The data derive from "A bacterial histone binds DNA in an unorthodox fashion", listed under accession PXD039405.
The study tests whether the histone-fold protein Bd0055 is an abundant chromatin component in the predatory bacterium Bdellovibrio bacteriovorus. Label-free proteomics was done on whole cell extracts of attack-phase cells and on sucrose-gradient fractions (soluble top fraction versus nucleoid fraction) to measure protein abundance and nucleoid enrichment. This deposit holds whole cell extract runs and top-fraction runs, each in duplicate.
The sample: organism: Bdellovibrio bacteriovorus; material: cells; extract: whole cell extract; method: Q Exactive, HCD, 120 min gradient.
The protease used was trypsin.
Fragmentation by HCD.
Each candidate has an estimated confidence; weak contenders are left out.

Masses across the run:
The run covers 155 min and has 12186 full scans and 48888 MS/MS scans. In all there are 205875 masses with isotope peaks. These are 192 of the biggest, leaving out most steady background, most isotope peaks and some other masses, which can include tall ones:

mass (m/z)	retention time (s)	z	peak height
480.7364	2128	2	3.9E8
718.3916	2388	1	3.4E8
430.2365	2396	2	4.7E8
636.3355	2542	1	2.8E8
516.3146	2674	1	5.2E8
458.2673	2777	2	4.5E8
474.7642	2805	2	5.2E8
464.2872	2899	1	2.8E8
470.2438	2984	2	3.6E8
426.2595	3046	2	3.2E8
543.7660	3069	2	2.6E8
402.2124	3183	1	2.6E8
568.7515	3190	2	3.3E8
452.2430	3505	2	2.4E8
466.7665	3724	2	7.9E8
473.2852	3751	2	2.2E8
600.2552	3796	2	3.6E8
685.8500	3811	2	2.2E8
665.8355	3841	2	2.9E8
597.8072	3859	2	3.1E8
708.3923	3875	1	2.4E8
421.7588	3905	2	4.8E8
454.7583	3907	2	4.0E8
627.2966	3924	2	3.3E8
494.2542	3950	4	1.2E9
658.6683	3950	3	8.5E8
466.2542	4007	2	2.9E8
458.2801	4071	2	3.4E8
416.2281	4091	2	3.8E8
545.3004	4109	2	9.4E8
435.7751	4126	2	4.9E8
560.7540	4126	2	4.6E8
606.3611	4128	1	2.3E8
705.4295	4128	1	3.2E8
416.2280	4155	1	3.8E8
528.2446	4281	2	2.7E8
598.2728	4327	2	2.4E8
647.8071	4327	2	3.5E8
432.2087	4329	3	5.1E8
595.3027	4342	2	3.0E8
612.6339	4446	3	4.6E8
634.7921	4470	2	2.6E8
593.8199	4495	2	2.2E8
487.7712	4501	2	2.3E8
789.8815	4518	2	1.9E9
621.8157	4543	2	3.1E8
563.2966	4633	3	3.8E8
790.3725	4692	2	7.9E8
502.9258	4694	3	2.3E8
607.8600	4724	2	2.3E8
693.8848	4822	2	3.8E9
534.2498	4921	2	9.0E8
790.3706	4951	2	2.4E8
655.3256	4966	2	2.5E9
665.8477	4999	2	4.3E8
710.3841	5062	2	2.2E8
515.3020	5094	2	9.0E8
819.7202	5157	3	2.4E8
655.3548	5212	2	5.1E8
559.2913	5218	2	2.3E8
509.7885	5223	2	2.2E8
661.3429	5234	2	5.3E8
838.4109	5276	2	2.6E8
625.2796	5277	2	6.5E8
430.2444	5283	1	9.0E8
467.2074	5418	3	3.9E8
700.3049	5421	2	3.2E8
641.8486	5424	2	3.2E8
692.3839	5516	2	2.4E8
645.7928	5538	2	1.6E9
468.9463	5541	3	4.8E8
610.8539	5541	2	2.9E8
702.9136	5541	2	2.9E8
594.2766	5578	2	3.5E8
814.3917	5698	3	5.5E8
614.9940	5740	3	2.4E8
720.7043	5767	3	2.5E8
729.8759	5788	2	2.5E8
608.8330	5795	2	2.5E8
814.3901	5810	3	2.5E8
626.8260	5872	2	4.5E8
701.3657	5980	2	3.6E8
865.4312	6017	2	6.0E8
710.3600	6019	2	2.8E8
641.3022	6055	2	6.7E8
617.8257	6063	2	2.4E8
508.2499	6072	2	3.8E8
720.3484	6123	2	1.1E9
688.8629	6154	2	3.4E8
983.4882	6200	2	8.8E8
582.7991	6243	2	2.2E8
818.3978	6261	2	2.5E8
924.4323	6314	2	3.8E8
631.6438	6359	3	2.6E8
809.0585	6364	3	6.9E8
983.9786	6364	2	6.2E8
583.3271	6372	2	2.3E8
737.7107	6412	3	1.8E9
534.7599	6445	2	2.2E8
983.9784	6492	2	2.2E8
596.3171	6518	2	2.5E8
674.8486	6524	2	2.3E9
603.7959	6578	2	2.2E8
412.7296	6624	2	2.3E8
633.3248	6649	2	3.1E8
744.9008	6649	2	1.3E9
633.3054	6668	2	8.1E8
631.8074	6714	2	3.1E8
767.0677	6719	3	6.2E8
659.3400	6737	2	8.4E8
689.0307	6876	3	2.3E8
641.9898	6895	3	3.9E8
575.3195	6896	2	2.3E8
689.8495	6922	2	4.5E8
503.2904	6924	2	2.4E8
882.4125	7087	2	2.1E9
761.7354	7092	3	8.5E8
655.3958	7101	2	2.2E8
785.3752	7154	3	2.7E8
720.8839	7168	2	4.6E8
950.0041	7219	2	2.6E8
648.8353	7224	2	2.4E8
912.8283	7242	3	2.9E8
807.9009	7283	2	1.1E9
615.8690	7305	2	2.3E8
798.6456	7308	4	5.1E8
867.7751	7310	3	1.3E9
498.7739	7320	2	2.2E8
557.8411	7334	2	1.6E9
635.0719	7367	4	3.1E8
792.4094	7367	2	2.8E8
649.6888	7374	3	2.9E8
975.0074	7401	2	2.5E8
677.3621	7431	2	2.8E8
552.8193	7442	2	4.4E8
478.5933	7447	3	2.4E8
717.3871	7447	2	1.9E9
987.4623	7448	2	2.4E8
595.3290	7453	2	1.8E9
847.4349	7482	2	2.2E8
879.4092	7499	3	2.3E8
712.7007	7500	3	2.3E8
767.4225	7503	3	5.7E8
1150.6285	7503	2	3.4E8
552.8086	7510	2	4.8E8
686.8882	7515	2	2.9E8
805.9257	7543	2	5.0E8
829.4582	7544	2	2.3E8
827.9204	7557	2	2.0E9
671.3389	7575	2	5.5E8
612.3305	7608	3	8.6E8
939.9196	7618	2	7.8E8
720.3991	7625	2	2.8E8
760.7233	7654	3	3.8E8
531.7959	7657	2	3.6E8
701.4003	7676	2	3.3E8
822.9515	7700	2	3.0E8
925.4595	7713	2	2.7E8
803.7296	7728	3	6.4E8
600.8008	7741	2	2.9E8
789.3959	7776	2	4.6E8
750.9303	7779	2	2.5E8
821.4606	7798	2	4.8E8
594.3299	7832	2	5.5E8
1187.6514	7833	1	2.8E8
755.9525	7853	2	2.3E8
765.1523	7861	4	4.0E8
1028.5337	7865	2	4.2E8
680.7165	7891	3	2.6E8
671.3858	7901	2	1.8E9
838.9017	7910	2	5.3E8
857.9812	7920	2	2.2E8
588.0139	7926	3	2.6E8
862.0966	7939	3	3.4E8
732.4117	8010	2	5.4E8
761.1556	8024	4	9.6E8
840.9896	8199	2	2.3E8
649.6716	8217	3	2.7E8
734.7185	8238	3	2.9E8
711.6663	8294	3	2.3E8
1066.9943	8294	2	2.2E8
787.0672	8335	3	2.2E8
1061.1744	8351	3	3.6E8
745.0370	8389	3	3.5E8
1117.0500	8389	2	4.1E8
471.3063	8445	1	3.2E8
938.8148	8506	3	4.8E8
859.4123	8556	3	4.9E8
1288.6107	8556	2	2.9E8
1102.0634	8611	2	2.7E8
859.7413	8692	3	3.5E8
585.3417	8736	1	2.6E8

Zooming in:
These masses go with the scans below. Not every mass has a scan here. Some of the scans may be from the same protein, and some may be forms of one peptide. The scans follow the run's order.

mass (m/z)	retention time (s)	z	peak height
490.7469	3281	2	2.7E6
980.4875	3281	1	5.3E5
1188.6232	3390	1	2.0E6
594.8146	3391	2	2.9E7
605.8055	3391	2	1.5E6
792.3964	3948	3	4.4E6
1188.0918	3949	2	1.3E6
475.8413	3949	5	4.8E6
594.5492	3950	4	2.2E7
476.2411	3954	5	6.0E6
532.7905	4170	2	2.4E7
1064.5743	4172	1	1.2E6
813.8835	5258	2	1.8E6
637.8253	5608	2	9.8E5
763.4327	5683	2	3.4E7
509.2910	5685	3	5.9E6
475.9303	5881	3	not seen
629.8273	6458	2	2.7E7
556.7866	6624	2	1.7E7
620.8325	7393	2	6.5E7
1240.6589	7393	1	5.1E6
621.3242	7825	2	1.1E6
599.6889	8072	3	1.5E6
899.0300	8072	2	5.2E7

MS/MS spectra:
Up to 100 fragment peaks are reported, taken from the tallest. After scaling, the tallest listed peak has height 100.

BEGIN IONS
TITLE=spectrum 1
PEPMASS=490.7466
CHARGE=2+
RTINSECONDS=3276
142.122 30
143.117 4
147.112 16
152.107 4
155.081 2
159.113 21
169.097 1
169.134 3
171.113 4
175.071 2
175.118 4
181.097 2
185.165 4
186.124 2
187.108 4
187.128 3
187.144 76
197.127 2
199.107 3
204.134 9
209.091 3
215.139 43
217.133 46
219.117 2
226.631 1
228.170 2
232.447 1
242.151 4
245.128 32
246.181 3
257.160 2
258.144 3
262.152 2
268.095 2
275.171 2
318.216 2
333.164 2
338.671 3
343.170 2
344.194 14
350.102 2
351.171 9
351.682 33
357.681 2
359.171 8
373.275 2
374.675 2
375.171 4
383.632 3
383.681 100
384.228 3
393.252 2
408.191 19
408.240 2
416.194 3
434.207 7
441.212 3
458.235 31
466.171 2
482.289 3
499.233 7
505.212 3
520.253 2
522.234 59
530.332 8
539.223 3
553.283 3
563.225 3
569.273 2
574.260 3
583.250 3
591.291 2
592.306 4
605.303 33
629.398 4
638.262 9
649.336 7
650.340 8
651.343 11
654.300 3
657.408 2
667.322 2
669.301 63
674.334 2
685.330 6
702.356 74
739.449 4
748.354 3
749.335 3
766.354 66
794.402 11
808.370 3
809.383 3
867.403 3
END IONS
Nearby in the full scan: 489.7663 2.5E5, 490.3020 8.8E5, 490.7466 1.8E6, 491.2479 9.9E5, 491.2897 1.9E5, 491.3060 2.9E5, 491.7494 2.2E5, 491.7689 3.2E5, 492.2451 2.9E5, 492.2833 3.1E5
Assignment: ITPFNGM[Oxidation]GK
Estimated probability: 0.99
From: Dihydrolipoyl dehydrogenase (lpdA, Q6MJP0)
Fragment annotation: 147.112 (y1) | 204.134 (y2) | 351.171 (y3) | 408.191 (y4) | 522.234 (y5) | 669.301 (y6) | 766.354 (y7) | 383.681 (y7^2) | 867.403 (y8) | 434.207 (y8^2) | 215.139 (b2) | 186.124 (y2-H2O) | 187.108 (y2-NH3) | 344.194 (y4-CH4SO) | 458.235 (y5-CH4SO) | 505.212 (y5-NH3) | 605.303 (y6-CH4SO) | 702.356 (y7-CH4SO) | 749.335 (y7-NH3) | 351.682 (y7-CH4SO^2) | 375.171 (y7-NH3^2) | 197.127 (b2-H2O) | 187.144 (a2) | 171.113 (TP-CO internal) | 181.097 (TP-H2O internal) | 199.107 (TP internal) | 217.133 (PF-CO internal) | 245.128 (PF internal) | 359.171 (PFN internal) | 416.194 (PFNG internal) | 563.225 (PFNGM[Oxidation] internal)

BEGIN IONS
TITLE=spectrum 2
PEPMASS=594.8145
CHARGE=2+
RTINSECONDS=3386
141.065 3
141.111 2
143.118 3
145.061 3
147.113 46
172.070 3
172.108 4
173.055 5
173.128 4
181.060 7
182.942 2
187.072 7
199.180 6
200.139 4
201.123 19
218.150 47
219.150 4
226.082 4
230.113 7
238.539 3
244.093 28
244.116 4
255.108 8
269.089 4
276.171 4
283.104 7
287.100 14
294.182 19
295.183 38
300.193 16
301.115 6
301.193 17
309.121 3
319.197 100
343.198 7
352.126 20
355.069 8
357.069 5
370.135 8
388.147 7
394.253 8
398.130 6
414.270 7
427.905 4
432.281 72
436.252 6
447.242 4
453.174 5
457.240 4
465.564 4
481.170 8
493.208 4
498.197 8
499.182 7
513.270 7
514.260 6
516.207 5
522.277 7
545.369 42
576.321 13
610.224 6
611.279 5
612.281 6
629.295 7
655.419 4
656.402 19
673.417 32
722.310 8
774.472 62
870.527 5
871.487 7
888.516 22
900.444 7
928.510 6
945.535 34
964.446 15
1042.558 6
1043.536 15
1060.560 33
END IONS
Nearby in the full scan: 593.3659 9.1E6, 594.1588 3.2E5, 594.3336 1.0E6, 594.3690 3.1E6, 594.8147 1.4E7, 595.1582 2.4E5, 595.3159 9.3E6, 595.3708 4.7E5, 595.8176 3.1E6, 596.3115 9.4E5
Assignment: GADGNTQILTAK
Estimated probability: 0.99
From: Dihydrolipoyl dehydrogenase (lpdA, Q6MJP0)
Fragment annotation: 147.113 (y1) | 218.150 (y2) | 319.197 (y3) | 432.281 (y4) | 545.369 (y5) | 774.472 (y7) | 888.516 (y8) | 945.535 (y9) | 1060.560 (y10) | 244.093 (b3) | 301.115 (b4) | 516.207 (b6) | 200.139 (y2-H2O) | 201.123 (y2-NH3) | 414.270 (y4-H2O) | 655.419 (y6-H2O) | 656.402 (y6-NH3) | 871.487 (y8-NH3) | 436.252 (y8-NH3^2) | 928.510 (y9-NH3) | 1042.558 (y10-H2O) | 1043.536 (y10-NH3) | 522.277 (y10-NH3^2) | 226.082 (b3-H2O) | 283.104 (b4-H2O) | 398.130 (b5-NH3) | 498.197 (b6-H2O) | 499.182 (b6-NH3) | 145.061 (DG-CO internal) | 172.070 (GN internal) | 173.055 (DG internal) | 187.072 (AD internal) | 230.113 (TQ internal) | 287.100 (DGN internal) | 343.198 (TQI internal) | 388.147 (DGNT internal) | 457.240 (NTQI internal)

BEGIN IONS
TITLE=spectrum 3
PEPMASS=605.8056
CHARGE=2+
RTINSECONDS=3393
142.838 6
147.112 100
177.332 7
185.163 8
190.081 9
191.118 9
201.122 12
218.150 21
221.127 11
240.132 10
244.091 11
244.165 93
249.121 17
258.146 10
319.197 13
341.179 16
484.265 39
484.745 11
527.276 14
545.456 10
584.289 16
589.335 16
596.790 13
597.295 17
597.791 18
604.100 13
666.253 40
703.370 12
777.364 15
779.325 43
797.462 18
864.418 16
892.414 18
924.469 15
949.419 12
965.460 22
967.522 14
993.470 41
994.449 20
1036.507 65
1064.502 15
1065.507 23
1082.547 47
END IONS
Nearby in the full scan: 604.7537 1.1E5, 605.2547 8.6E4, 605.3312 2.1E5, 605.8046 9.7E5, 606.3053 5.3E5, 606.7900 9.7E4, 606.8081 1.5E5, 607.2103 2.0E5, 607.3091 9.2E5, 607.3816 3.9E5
Assignment: no reliable match

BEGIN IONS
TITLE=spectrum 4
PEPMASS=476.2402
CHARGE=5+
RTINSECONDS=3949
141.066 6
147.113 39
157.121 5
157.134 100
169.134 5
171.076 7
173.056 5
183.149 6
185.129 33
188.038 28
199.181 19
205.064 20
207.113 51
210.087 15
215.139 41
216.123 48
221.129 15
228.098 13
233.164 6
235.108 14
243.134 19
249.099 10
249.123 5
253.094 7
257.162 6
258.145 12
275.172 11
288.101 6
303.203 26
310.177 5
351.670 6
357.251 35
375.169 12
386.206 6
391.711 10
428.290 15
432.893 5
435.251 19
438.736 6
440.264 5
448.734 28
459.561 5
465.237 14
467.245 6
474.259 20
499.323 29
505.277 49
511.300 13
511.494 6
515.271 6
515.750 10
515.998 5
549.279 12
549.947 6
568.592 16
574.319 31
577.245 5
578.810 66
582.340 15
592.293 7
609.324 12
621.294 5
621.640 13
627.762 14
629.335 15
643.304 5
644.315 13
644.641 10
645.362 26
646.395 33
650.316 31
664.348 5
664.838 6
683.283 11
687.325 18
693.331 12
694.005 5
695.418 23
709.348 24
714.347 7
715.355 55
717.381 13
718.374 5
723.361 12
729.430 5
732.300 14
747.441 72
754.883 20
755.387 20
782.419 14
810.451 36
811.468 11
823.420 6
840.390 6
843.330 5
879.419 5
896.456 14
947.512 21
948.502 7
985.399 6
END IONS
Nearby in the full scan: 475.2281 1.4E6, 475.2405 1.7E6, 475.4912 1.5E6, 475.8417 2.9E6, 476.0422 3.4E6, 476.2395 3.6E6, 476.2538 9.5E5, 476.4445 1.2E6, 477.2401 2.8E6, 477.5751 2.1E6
Assignment: ALLESSEHYQAAQHDLAAHGVK isolated at M+2
Estimated probability: 0.98
From: Dihydrolipoyl dehydrogenase (lpdA, Q6MJP0)
Fragment annotation: 147.113 (y1) | 303.203 (y3) | 440.264 (y4) | 511.300 (y5) | 582.340 (y6) | 695.418 (y7) | 810.451 (y8) | 947.512 (y9) | 474.259 (y9^2) | 609.324 (y12^2) | 754.883 (y14^2) | 823.420 (y15^2) | 549.279 (y15^3) | 592.293 (y16^3) | 621.294 (y17^3) | 650.316 (y18^3) | 693.331 (y19^3) | 185.129 (b2) | 515.750 (b9^2) | 664.348 (y13-H2O^2) | 664.838 (y13-NH3^2) | 879.419 (y16-NH3^2) | 157.134 (a2) | 755.387 (y14^2 M+1)

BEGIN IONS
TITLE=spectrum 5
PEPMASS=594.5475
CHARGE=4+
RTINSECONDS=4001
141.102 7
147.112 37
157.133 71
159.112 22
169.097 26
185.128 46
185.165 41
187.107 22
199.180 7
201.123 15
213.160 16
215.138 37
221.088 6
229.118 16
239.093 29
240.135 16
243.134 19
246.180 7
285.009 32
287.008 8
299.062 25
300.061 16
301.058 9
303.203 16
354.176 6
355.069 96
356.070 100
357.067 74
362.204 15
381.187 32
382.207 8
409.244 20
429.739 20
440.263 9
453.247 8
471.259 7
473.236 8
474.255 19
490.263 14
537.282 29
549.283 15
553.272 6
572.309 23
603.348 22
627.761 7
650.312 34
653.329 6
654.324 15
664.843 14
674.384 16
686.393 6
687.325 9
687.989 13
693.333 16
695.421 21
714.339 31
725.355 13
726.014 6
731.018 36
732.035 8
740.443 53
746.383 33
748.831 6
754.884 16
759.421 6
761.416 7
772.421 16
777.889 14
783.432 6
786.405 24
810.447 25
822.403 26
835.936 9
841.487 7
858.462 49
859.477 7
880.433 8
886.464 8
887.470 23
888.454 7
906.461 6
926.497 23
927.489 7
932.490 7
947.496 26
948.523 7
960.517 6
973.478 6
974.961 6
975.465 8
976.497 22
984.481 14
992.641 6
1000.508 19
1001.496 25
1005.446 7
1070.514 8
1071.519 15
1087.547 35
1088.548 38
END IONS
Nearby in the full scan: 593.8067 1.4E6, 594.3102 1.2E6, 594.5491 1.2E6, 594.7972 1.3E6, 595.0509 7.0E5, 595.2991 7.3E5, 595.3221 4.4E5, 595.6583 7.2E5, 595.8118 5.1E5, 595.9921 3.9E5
Assignment: ALLESSEHYQAAQHDLAAHGVK
Estimated probability: 0.99
From: Dihydrolipoyl dehydrogenase (lpdA, Q6MJP0)
Fragment annotation: 147.112 (y1) | 246.180 (y2) | 303.203 (y3) | 440.263 (y4) | 695.421 (y7) | 810.447 (y8) | 947.496 (y9) | 474.255 (y9^2) | 754.884 (y14^2) | 549.283 (y15^3) | 974.961 (y18^2) | 650.312 (y18^3) | 693.333 (y19^3) | 731.018 (y20^3) | 185.128 (b2) | 664.843 (y13-NH3^2) | 409.244 (b4-H2O) | 157.133 (a2) | 975.465 (y18^2 M+1)

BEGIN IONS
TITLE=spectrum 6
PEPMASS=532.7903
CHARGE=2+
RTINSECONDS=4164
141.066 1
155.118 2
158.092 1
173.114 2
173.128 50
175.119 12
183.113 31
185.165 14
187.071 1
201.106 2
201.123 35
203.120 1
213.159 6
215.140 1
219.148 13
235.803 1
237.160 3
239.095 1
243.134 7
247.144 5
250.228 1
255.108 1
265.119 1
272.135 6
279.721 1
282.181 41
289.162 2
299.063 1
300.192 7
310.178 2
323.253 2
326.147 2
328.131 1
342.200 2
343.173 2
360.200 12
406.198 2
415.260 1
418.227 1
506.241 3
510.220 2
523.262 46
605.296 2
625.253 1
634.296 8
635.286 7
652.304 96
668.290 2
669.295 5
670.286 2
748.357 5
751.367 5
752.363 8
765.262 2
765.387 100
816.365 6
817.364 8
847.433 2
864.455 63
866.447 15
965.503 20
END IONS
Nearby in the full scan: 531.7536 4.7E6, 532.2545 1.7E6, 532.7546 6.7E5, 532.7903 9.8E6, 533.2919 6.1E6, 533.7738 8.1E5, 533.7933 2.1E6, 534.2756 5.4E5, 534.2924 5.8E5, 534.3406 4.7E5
Assignment: VTVIEYANR
Estimated probability: 0.99
From: Dihydrolipoyl dehydrogenase (lpdA, Q6MJP0)
Fragment annotation: 175.119 (y1) | 289.162 (y2) | 360.200 (y3) | 523.262 (y4) | 652.304 (y5) | 765.387 (y6) | 864.455 (y7) | 965.503 (y8) | 201.123 (b2) | 300.192 (b3) | 158.092 (y1-NH3) | 272.135 (y2-NH3) | 343.173 (y3-NH3) | 506.241 (y4-NH3) | 634.296 (y5-H2O) | 748.357 (y6-NH3) | 847.433 (y7-NH3) | 183.113 (b2-H2O) | 282.181 (b3-H2O) | 173.128 (a2) | 185.165 (VI-CO internal) | 213.159 (VI internal) | 215.140 (IE-CO internal) | 243.134 (IE internal) | 342.200 (VIE internal) | 406.198 (IEY internal)

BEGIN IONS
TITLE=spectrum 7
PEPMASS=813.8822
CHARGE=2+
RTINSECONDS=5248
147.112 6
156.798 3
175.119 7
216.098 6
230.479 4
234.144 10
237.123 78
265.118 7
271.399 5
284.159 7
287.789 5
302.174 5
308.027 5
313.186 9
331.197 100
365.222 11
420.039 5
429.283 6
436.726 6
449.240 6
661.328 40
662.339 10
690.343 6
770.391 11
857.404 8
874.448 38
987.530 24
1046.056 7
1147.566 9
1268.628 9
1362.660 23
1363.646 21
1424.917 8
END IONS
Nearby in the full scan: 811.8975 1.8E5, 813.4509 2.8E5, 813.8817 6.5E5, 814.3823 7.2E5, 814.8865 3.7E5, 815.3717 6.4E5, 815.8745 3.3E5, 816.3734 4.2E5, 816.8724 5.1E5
Assignment: TYGGTC[Carbamidomethyl]LNVGC[Carbamidomethyl]IPSK
Estimated probability: 0.99
From: Dihydrolipoyl dehydrogenase (lpdA, Q6MJP0)
Fragment annotation: 147.112 (y1) | 234.144 (y2) | 331.197 (y3) | 661.328 (y6) | 874.448 (y8) | 987.530 (y9) | 1147.566 (y10) | 1362.660 (y13) | 265.118 (b2) | 313.186 (y3-H2O) | 857.404 (y8-NH3) | 237.123 (a2) | 216.098 (GGT internal)

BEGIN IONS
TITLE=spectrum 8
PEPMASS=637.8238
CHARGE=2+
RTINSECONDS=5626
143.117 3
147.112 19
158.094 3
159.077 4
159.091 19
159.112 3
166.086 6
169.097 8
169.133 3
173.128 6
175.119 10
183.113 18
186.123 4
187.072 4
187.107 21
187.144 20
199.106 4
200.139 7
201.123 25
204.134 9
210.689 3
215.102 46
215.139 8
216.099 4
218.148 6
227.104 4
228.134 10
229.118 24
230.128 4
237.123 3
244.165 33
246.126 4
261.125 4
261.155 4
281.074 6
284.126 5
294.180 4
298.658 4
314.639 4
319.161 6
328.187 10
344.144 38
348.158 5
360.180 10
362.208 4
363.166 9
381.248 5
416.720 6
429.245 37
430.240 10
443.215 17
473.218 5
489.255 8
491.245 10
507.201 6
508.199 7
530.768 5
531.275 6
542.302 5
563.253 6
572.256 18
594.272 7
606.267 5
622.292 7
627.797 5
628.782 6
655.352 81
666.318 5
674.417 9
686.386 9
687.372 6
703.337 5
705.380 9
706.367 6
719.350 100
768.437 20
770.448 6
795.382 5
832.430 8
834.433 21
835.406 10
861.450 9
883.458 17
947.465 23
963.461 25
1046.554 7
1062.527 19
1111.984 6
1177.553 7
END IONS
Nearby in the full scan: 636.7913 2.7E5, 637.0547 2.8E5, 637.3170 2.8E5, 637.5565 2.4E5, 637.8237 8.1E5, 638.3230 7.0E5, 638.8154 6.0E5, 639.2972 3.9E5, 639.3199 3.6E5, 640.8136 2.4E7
Assignment: VDLDLPTM[Oxidation]QAR
Estimated probability: 0.99
From: Dihydrolipoyl dehydrogenase (lpdA, Q6MJP0)
Fragment annotation: 175.119 (y1) | 622.292 (y5) | 719.350 (y6) | 360.180 (y6^2) | 832.430 (y7) | 416.720 (y7^2) | 947.465 (y8) | 530.768 (y9^2) | 215.102 (b2) | 328.187 (b3) | 443.215 (b4) | 158.094 (y1-NH3) | 655.352 (y6-CH4SO) | 768.437 (y7-CH4SO) | 883.458 (y8-CH4SO) | 187.107 (a2) | 344.144 (DLD internal)

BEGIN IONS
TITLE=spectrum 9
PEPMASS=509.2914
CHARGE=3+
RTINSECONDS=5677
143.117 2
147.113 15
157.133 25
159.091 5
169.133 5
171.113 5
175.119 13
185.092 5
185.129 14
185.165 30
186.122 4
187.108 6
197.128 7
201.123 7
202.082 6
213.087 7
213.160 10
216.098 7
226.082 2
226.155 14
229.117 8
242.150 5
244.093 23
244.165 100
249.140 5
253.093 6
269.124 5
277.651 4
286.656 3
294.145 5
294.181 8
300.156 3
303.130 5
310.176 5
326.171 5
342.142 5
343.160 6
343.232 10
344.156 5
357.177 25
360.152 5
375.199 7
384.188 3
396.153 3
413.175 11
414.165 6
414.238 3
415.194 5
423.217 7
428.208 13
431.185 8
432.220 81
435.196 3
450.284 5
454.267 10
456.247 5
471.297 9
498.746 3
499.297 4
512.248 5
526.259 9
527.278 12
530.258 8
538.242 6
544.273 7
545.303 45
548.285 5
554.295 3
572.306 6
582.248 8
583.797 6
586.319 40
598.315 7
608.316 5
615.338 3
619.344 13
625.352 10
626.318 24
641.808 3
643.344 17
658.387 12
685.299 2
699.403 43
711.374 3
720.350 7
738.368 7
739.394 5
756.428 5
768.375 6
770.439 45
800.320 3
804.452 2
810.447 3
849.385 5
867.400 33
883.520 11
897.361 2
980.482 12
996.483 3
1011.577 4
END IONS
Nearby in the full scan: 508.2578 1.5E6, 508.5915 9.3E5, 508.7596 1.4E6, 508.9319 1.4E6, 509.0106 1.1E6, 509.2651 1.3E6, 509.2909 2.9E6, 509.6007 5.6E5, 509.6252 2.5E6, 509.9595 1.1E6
Assignment: IVSNTGALALDQVPK
Estimated probability: 0.99
From: Dihydrolipoyl dehydrogenase (lpdA, Q6MJP0)
Fragment annotation: 147.113 (y1) | 244.165 (y2) | 343.232 (y3) | 471.297 (y4) | 586.319 (y5) | 699.403 (y6) | 770.439 (y7) | 883.520 (y8) | 1011.577 (y10) | 213.160 (b2) | 414.238 (b4) | 572.306 (b6) | 643.344 (b7) | 756.428 (b8) | 226.155 (y2-H2O) | 454.267 (y4-NH3) | 554.295 (b6-H2O) | 626.318 (b7-NH3) | 739.394 (b8-NH3) | 810.447 (b9-NH3) | 185.165 (a2) | 242.150 (GAL internal) | 300.156 (ALD internal) | 303.130 (SNT internal) | 343.160 (DQV internal) | 344.156 (NTGA internal) | 357.177 (LDQ internal) | 360.152 (SNTG internal) | 456.247 (LDQV internal)
Likely interfering peptide: WVHDSIEILGAER (3+, m/z 508.93): 175.119 (y1) | 375.199 (y3) | 423.217 (b3) | 432.220 (y4) | 538.242 (b4) | 545.303 (y5) | 658.387 (y6) | 867.400 (b7) | 980.482 (b8)

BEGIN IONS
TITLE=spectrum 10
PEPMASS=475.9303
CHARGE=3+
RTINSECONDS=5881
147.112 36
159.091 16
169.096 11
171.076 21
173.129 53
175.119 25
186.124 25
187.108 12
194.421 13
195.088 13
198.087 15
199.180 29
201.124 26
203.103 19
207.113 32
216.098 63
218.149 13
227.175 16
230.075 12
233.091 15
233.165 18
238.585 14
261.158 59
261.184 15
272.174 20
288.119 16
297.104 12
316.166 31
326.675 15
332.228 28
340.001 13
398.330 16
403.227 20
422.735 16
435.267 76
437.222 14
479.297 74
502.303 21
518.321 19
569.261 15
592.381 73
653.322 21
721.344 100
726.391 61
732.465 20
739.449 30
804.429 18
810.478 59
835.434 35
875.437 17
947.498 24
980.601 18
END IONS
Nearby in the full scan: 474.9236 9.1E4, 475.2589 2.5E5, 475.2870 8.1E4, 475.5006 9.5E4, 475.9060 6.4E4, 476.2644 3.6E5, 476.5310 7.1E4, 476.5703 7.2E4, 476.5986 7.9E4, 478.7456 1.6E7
Assignment: TNTEGIAFLFK[Carbamidomethyl]K
Estimated probability: 0.65
Not ruled out: TNTEGIAFLFKK[Carbamidomethyl] (0.20)
From: Dihydrolipoyl dehydrogenase (lpdA, Q6MJP0)
Fragment annotation (first sequence): 147.112 (y1) | 332.228 (y2) | 479.297 (y3) | 592.381 (y4) | 739.449 (y5) | 810.478 (y6) | 216.098 (b2) | 198.087 (b2-H2O) | 288.119 (TEG internal)

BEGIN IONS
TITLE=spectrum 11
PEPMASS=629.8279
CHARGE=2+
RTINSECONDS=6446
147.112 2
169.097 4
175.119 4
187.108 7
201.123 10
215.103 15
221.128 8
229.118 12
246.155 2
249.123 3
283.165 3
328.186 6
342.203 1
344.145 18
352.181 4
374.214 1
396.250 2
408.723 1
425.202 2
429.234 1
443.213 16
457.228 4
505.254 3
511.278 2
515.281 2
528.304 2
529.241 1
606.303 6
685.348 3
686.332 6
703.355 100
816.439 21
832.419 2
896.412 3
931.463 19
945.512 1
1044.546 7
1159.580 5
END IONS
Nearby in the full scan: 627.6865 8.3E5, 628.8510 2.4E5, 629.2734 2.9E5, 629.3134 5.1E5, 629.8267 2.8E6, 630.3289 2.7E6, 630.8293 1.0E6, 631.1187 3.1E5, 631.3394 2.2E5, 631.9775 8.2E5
Compared with scan 8, this peptide measures about 15.99 Da lighter. The peaks in common include scan 8's b2, b3, b4 and y1. Shifted by that mass, divided by the ion's charge: scan 8's y5 to 606.303, y6 to 703.355, y6^2 to 352.181, y7 to 816.439, y7^2 to 408.723.
Assignment: VDLDLPTMQAR
Estimated probability: 0.99
From: Dihydrolipoyl dehydrogenase (lpdA, Q6MJP0)
Fragment annotation: 175.119 (y1) | 246.155 (y2) | 374.214 (y3) | 505.254 (y4) | 606.303 (y5) | 703.355 (y6) | 352.181 (y6^2) | 816.439 (y7) | 408.723 (y7^2) | 931.463 (y8) | 1044.546 (y9) | 1159.580 (y10) | 215.103 (b2) | 328.186 (b3) | 443.213 (b4) | 685.348 (y6-H2O) | 686.332 (y6-NH3) | 457.228 (y8-H2O^2) | 425.202 (b4-H2O) | 187.108 (a2) | 201.123 (DL-CO internal) | 229.118 (DL internal) | 342.203 (LDL internal) | 344.145 (DLD internal) | 529.241 (PTMQA internal)

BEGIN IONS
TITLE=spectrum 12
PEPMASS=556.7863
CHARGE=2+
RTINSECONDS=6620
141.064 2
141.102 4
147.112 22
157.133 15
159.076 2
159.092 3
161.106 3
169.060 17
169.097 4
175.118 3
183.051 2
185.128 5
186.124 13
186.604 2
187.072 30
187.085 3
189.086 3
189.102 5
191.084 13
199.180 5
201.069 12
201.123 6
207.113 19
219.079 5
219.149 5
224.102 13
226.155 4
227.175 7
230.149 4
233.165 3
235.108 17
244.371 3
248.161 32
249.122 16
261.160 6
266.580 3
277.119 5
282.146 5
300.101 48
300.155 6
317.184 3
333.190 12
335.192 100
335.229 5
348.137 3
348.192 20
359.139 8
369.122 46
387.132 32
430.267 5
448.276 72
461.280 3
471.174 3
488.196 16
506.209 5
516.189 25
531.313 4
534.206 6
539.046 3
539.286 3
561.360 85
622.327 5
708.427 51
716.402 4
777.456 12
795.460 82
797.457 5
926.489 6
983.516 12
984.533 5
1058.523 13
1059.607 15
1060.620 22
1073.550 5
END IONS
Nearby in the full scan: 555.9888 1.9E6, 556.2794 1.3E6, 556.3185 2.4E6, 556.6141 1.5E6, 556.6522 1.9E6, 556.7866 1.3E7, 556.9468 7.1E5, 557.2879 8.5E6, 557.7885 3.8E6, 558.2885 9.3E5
Assignment: EGMSFLLSTK
Estimated probability: 0.99
From: Dihydrolipoyl dehydrogenase (lpdA, Q6MJP0)
Fragment annotation: 147.112 (y1) | 248.161 (y2) | 335.192 (y3) | 448.276 (y4) | 561.360 (y5) | 708.427 (y6) | 795.460 (y7) | 926.489 (y8) | 983.516 (y9) | 187.072 (b2) | 230.149 (y2-H2O) | 317.184 (y3-H2O) | 430.267 (y4-H2O) | 777.456 (y7-H2O) | 169.060 (b2-H2O) | 300.101 (b3-H2O) | 387.132 (b4-H2O) | 534.206 (b5-H2O) | 159.076 (a2) | 189.086 (ST internal) | 191.084 (MS-CO internal) | 199.180 (LL-CO internal) | 201.069 (MS-H2O internal) | 201.123 (LS internal) | 207.113 (SF-CO internal) | 219.079 (MS internal) | 227.175 (LL internal) | 233.165 (FL-CO internal) | 235.108 (SF internal) | 261.160 (FL internal) | 348.192 (SFL internal)

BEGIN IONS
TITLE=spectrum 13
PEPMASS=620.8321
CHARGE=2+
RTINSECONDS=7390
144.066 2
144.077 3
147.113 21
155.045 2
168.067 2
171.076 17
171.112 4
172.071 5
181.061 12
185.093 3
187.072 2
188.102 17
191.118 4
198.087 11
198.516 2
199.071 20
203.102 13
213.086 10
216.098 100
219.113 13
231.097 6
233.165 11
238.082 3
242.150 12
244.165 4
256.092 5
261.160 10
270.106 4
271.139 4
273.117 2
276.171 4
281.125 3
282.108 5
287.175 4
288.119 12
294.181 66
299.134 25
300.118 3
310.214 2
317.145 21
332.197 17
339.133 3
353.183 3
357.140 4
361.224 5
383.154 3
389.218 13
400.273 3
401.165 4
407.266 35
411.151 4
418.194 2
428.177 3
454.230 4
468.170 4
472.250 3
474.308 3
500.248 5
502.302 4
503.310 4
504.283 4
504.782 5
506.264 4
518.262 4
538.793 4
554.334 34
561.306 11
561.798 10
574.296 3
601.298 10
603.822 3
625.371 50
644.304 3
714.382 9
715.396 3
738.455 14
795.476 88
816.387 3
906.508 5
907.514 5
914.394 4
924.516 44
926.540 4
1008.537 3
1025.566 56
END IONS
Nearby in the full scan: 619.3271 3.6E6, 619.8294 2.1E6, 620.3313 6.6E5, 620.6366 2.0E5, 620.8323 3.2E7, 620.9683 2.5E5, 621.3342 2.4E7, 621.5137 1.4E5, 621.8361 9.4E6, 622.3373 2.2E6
Assignment: TNTEGIAFLFK
Estimated probability: 0.99
From: Dihydrolipoyl dehydrogenase (lpdA, Q6MJP0)
Fragment annotation: 147.113 (y1) | 294.181 (y2) | 407.266 (y3) | 554.334 (y4) | 625.371 (y5) | 738.455 (y6) | 795.476 (y7) | 924.516 (y8) | 1025.566 (y9) | 216.098 (b2) | 317.145 (b3) | 276.171 (y2-H2O) | 906.508 (y8-H2O) | 1008.537 (y9-NH3) | 504.283 (y9-H2O^2) | 561.306 (y10-H2O^2) | 561.798 (y10-NH3^2) | 198.087 (b2-H2O) | 199.071 (b2-NH3) | 299.134 (b3-H2O) | 300.118 (b3-NH3) | 428.177 (b4-H2O) | 816.387 (b8-H2O) | 188.102 (a2) | 171.112 (GI internal) | 187.072 (EG internal) | 191.118 (AF-CO internal) | 203.102 (TE-CO internal) | 213.086 (TE-H2O internal) | 219.113 (AF internal) | 231.097 (TE internal) | 233.165 (FL-CO internal) | 242.150 (GIA internal) | 261.160 (FL internal) | 270.106 (TEG-H2O internal) | 288.119 (TEG internal) | 332.197 (IAF internal) | 389.218 (GIAF internal) | 504.782 (y9-H2O^2 M+1) | 907.514 (y8-H2O M+1)

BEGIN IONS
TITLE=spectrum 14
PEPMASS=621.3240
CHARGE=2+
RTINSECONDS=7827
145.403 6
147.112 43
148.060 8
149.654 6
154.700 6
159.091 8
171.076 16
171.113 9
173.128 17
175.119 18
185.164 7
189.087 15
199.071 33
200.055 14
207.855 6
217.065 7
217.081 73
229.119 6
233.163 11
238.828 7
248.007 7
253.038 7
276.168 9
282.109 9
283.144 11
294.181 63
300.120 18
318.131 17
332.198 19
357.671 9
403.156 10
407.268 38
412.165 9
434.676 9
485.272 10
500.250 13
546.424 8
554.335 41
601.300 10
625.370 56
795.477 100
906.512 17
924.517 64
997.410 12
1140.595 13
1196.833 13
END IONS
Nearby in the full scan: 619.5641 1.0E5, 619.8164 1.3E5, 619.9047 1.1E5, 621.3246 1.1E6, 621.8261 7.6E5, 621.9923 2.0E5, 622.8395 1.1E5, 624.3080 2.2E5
Relative to scan 13, the neutral mass is about 0.98 Da heavier. The peaks in common include scan 13's y1, y2, y3, y4, y5, y7 and y8. Moved by the same mass: scan 13's b2 to 217.081, b3 to 318.131.
Assignment: TN[Deamidated]TEGIAFLFK
Estimated probability: 0.98
From: Dihydrolipoyl dehydrogenase (lpdA, Q6MJP0)
Fragment annotation: 147.112 (y1) | 294.181 (y2) | 407.268 (y3) | 554.335 (y4) | 625.370 (y5) | 795.477 (y7) | 924.517 (y8) | 1140.595 (y10) | 217.081 (b2) | 318.131 (b3) | 276.168 (y2-H2O) | 906.512 (y8-H2O) | 199.071 (b2-H2O) | 200.055 (b2-NH3) | 300.120 (b3-H2O) | 189.087 (a2) | 171.113 (GI internal) | 332.198 (IAF internal)

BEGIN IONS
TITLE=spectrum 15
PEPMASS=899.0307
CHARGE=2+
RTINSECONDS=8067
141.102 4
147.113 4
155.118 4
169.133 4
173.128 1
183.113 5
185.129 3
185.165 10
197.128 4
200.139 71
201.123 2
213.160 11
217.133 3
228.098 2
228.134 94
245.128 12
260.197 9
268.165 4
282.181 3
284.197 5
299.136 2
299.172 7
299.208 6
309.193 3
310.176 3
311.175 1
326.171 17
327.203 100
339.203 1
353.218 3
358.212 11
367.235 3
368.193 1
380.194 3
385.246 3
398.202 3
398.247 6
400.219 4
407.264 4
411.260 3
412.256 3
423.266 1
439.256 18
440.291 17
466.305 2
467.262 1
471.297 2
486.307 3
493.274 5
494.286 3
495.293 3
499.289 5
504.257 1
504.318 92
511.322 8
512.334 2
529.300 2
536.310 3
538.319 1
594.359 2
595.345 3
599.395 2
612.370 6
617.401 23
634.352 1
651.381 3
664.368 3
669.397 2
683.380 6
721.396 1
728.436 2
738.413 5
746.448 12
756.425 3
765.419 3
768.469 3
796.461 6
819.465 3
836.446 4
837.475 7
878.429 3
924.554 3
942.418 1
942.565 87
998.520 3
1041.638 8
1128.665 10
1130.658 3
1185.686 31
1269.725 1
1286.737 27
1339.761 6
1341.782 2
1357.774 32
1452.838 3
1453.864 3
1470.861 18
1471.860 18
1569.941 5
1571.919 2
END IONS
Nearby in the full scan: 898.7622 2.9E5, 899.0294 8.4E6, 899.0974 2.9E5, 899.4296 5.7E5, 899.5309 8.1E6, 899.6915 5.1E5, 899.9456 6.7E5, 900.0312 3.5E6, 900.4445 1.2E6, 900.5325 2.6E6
Assignment: NIVIATGSVPVELPFLK
Estimated probability: 0.99
From: Dihydrolipoyl dehydrogenase (lpdA, Q6MJP0)
Fragment annotation: 147.113 (y1) | 260.197 (y2) | 407.264 (y3) | 504.318 (y4) | 617.401 (y5) | 746.448 (y6) | 942.565 (y8) | 1041.638 (y9) | 1128.665 (y10) | 1185.686 (y11) | 1286.737 (y12) | 1357.774 (y13) | 1470.861 (y14) | 228.134 (b2) | 327.203 (b3) | 440.291 (b4) | 511.322 (b5) | 612.370 (b6) | 669.397 (b7) | 756.425 (b8) | 486.307 (y4-H2O) | 728.436 (y6-H2O) | 924.554 (y8-H2O) | 1339.761 (y13-H2O) | 1452.838 (y14-H2O) | 309.193 (b3-H2O) | 310.176 (b3-NH3) | 594.359 (b6-H2O) | 595.345 (b6-NH3) | 651.381 (b7-H2O) | 738.413 (b8-H2O) | 837.475 (b9-H2O) | 200.139 (a2) | 299.208 (a3) | 169.133 (VP-CO internal) | 185.129 (IA internal) | 185.165 (IV-CO internal) | 197.128 (VP internal) | 213.160 (IV internal) | 217.133 (PF-CO internal) | 245.128 (PF internal) | 284.197 (VIA internal) | 326.171 (PVE internal) | 358.212 (LPF internal) | 385.246 (VIAT internal) | 439.256 (PVEL internal) | 471.297 (LPFL internal) | 536.310 (PVELP internal) | 683.380 (PVELPF internal) | 1471.860 (y14 M+1)

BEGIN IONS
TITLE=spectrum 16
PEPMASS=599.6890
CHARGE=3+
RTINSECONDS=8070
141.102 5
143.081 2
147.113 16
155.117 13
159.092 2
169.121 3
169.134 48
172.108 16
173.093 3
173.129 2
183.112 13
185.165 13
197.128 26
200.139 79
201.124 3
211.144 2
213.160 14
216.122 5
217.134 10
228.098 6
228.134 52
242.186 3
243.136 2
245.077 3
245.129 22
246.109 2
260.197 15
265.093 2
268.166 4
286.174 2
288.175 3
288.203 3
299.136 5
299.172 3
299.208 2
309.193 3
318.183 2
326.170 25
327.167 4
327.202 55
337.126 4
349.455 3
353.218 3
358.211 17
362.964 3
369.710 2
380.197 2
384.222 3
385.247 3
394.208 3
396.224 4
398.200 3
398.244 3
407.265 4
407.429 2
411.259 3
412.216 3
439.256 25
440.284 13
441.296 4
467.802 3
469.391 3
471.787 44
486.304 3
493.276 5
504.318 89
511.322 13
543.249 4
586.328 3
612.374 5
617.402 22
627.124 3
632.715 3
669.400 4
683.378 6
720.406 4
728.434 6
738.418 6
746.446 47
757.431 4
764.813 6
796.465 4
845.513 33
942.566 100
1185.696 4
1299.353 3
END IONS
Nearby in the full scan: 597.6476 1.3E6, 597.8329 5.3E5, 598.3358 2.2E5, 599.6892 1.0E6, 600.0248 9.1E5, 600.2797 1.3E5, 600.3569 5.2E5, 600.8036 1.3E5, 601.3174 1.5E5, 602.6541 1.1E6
The same neutral mass as scan 15, at another charge and at about the same time. Shared peaks include that scan's y1, y2, y3, y4, y5, y6, y8 and y11.
Assignment: NIVIATGSVPVELPFLK
Estimated probability: 0.99
From: Dihydrolipoyl dehydrogenase (lpdA, Q6MJP0)
Fragment annotation: 147.113 (y1) | 260.197 (y2) | 407.265 (y3) | 504.318 (y4) | 617.402 (y5) | 746.446 (y6) | 845.513 (y7) | 942.566 (y8) | 471.787 (y8^2) | 1185.696 (y11) | 228.134 (b2) | 327.202 (b3) | 440.284 (b4) | 511.322 (b5) | 612.374 (b6) | 242.186 (y2-H2O) | 486.304 (y4-H2O) | 728.434 (y6-H2O) | 309.193 (b3-H2O) | 738.418 (b8-H2O) | 200.139 (a2) | 299.208 (a3) | 169.134 (VP-CO internal) | 173.093 (AT internal) | 185.165 (IV-CO internal) | 197.128 (VP internal) | 211.144 (LP internal) | 213.160 (IV internal) | 217.134 (PF-CO internal) | 228.098 (TGS-H2O internal) | 243.136 (EL internal) | 245.129 (PF internal) | 246.109 (TGS internal) | 268.166 (IAT-H2O internal) | 286.174 (IAT internal) | 326.170 (PVE internal) | 358.211 (LPF internal) | 385.247 (VIAT internal) | 439.256 (PVEL internal) | 683.378 (PVELPF internal)

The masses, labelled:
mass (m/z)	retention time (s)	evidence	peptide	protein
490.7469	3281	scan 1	ITPFNGM[Oxidation]GK	lpdA
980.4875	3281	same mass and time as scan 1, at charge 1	ITPFNGM[Oxidation]GK	lpdA
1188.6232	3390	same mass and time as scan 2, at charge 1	GADGNTQILTAK	lpdA
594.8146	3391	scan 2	GADGNTQILTAK	lpdA
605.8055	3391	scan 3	no label	-
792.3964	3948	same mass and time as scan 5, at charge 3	ALLESSEHYQAAQHDLAAHGVK	lpdA
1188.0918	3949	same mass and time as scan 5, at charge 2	ALLESSEHYQAAQHDLAAHGVK	lpdA
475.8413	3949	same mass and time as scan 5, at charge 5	ALLESSEHYQAAQHDLAAHGVK	lpdA
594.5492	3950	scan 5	ALLESSEHYQAAQHDLAAHGVK	lpdA
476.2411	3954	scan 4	ALLESSEHYQAAQHDLAAHGVK isolated at M+2	lpdA
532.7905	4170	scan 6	VTVIEYANR	lpdA
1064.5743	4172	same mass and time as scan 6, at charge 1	VTVIEYANR	lpdA
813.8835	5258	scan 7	TYGGTC[Carbamidomethyl]LNVGC[Carbamidomethyl]IPSK	lpdA
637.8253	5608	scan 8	VDLDLPTM[Oxidation]QAR	lpdA
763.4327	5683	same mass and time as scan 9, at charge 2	IVSNTGALALDQVPK	lpdA
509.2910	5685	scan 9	IVSNTGALALDQVPK	lpdA
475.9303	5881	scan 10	TNTEGIAFLFK[Carbamidomethyl]K (site uncertain)	lpdA
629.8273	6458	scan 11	VDLDLPTMQAR	lpdA
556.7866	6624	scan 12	EGMSFLLSTK	lpdA
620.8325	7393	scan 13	TNTEGIAFLFK	lpdA
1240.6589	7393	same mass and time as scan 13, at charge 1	TNTEGIAFLFK	lpdA
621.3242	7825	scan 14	TN[Deamidated]TEGIAFLFK	lpdA
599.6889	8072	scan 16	NIVIATGSVPVELPFLK	lpdA
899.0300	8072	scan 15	NIVIATGSVPVELPFLK	lpdA

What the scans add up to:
- Scans 1, 2, 4, 5, 6, 7, 8, 9, 10, 11, 12, 13, 14, 15 and 16: 11 peptides of Dihydrolipoyl dehydrogenase (lpdA, Q6MJP0). These scans cover residues 39-75, 79-89, 96-107, 110-118, 129-157, 163-177, 202-210 and 230-239 of its 469 residues.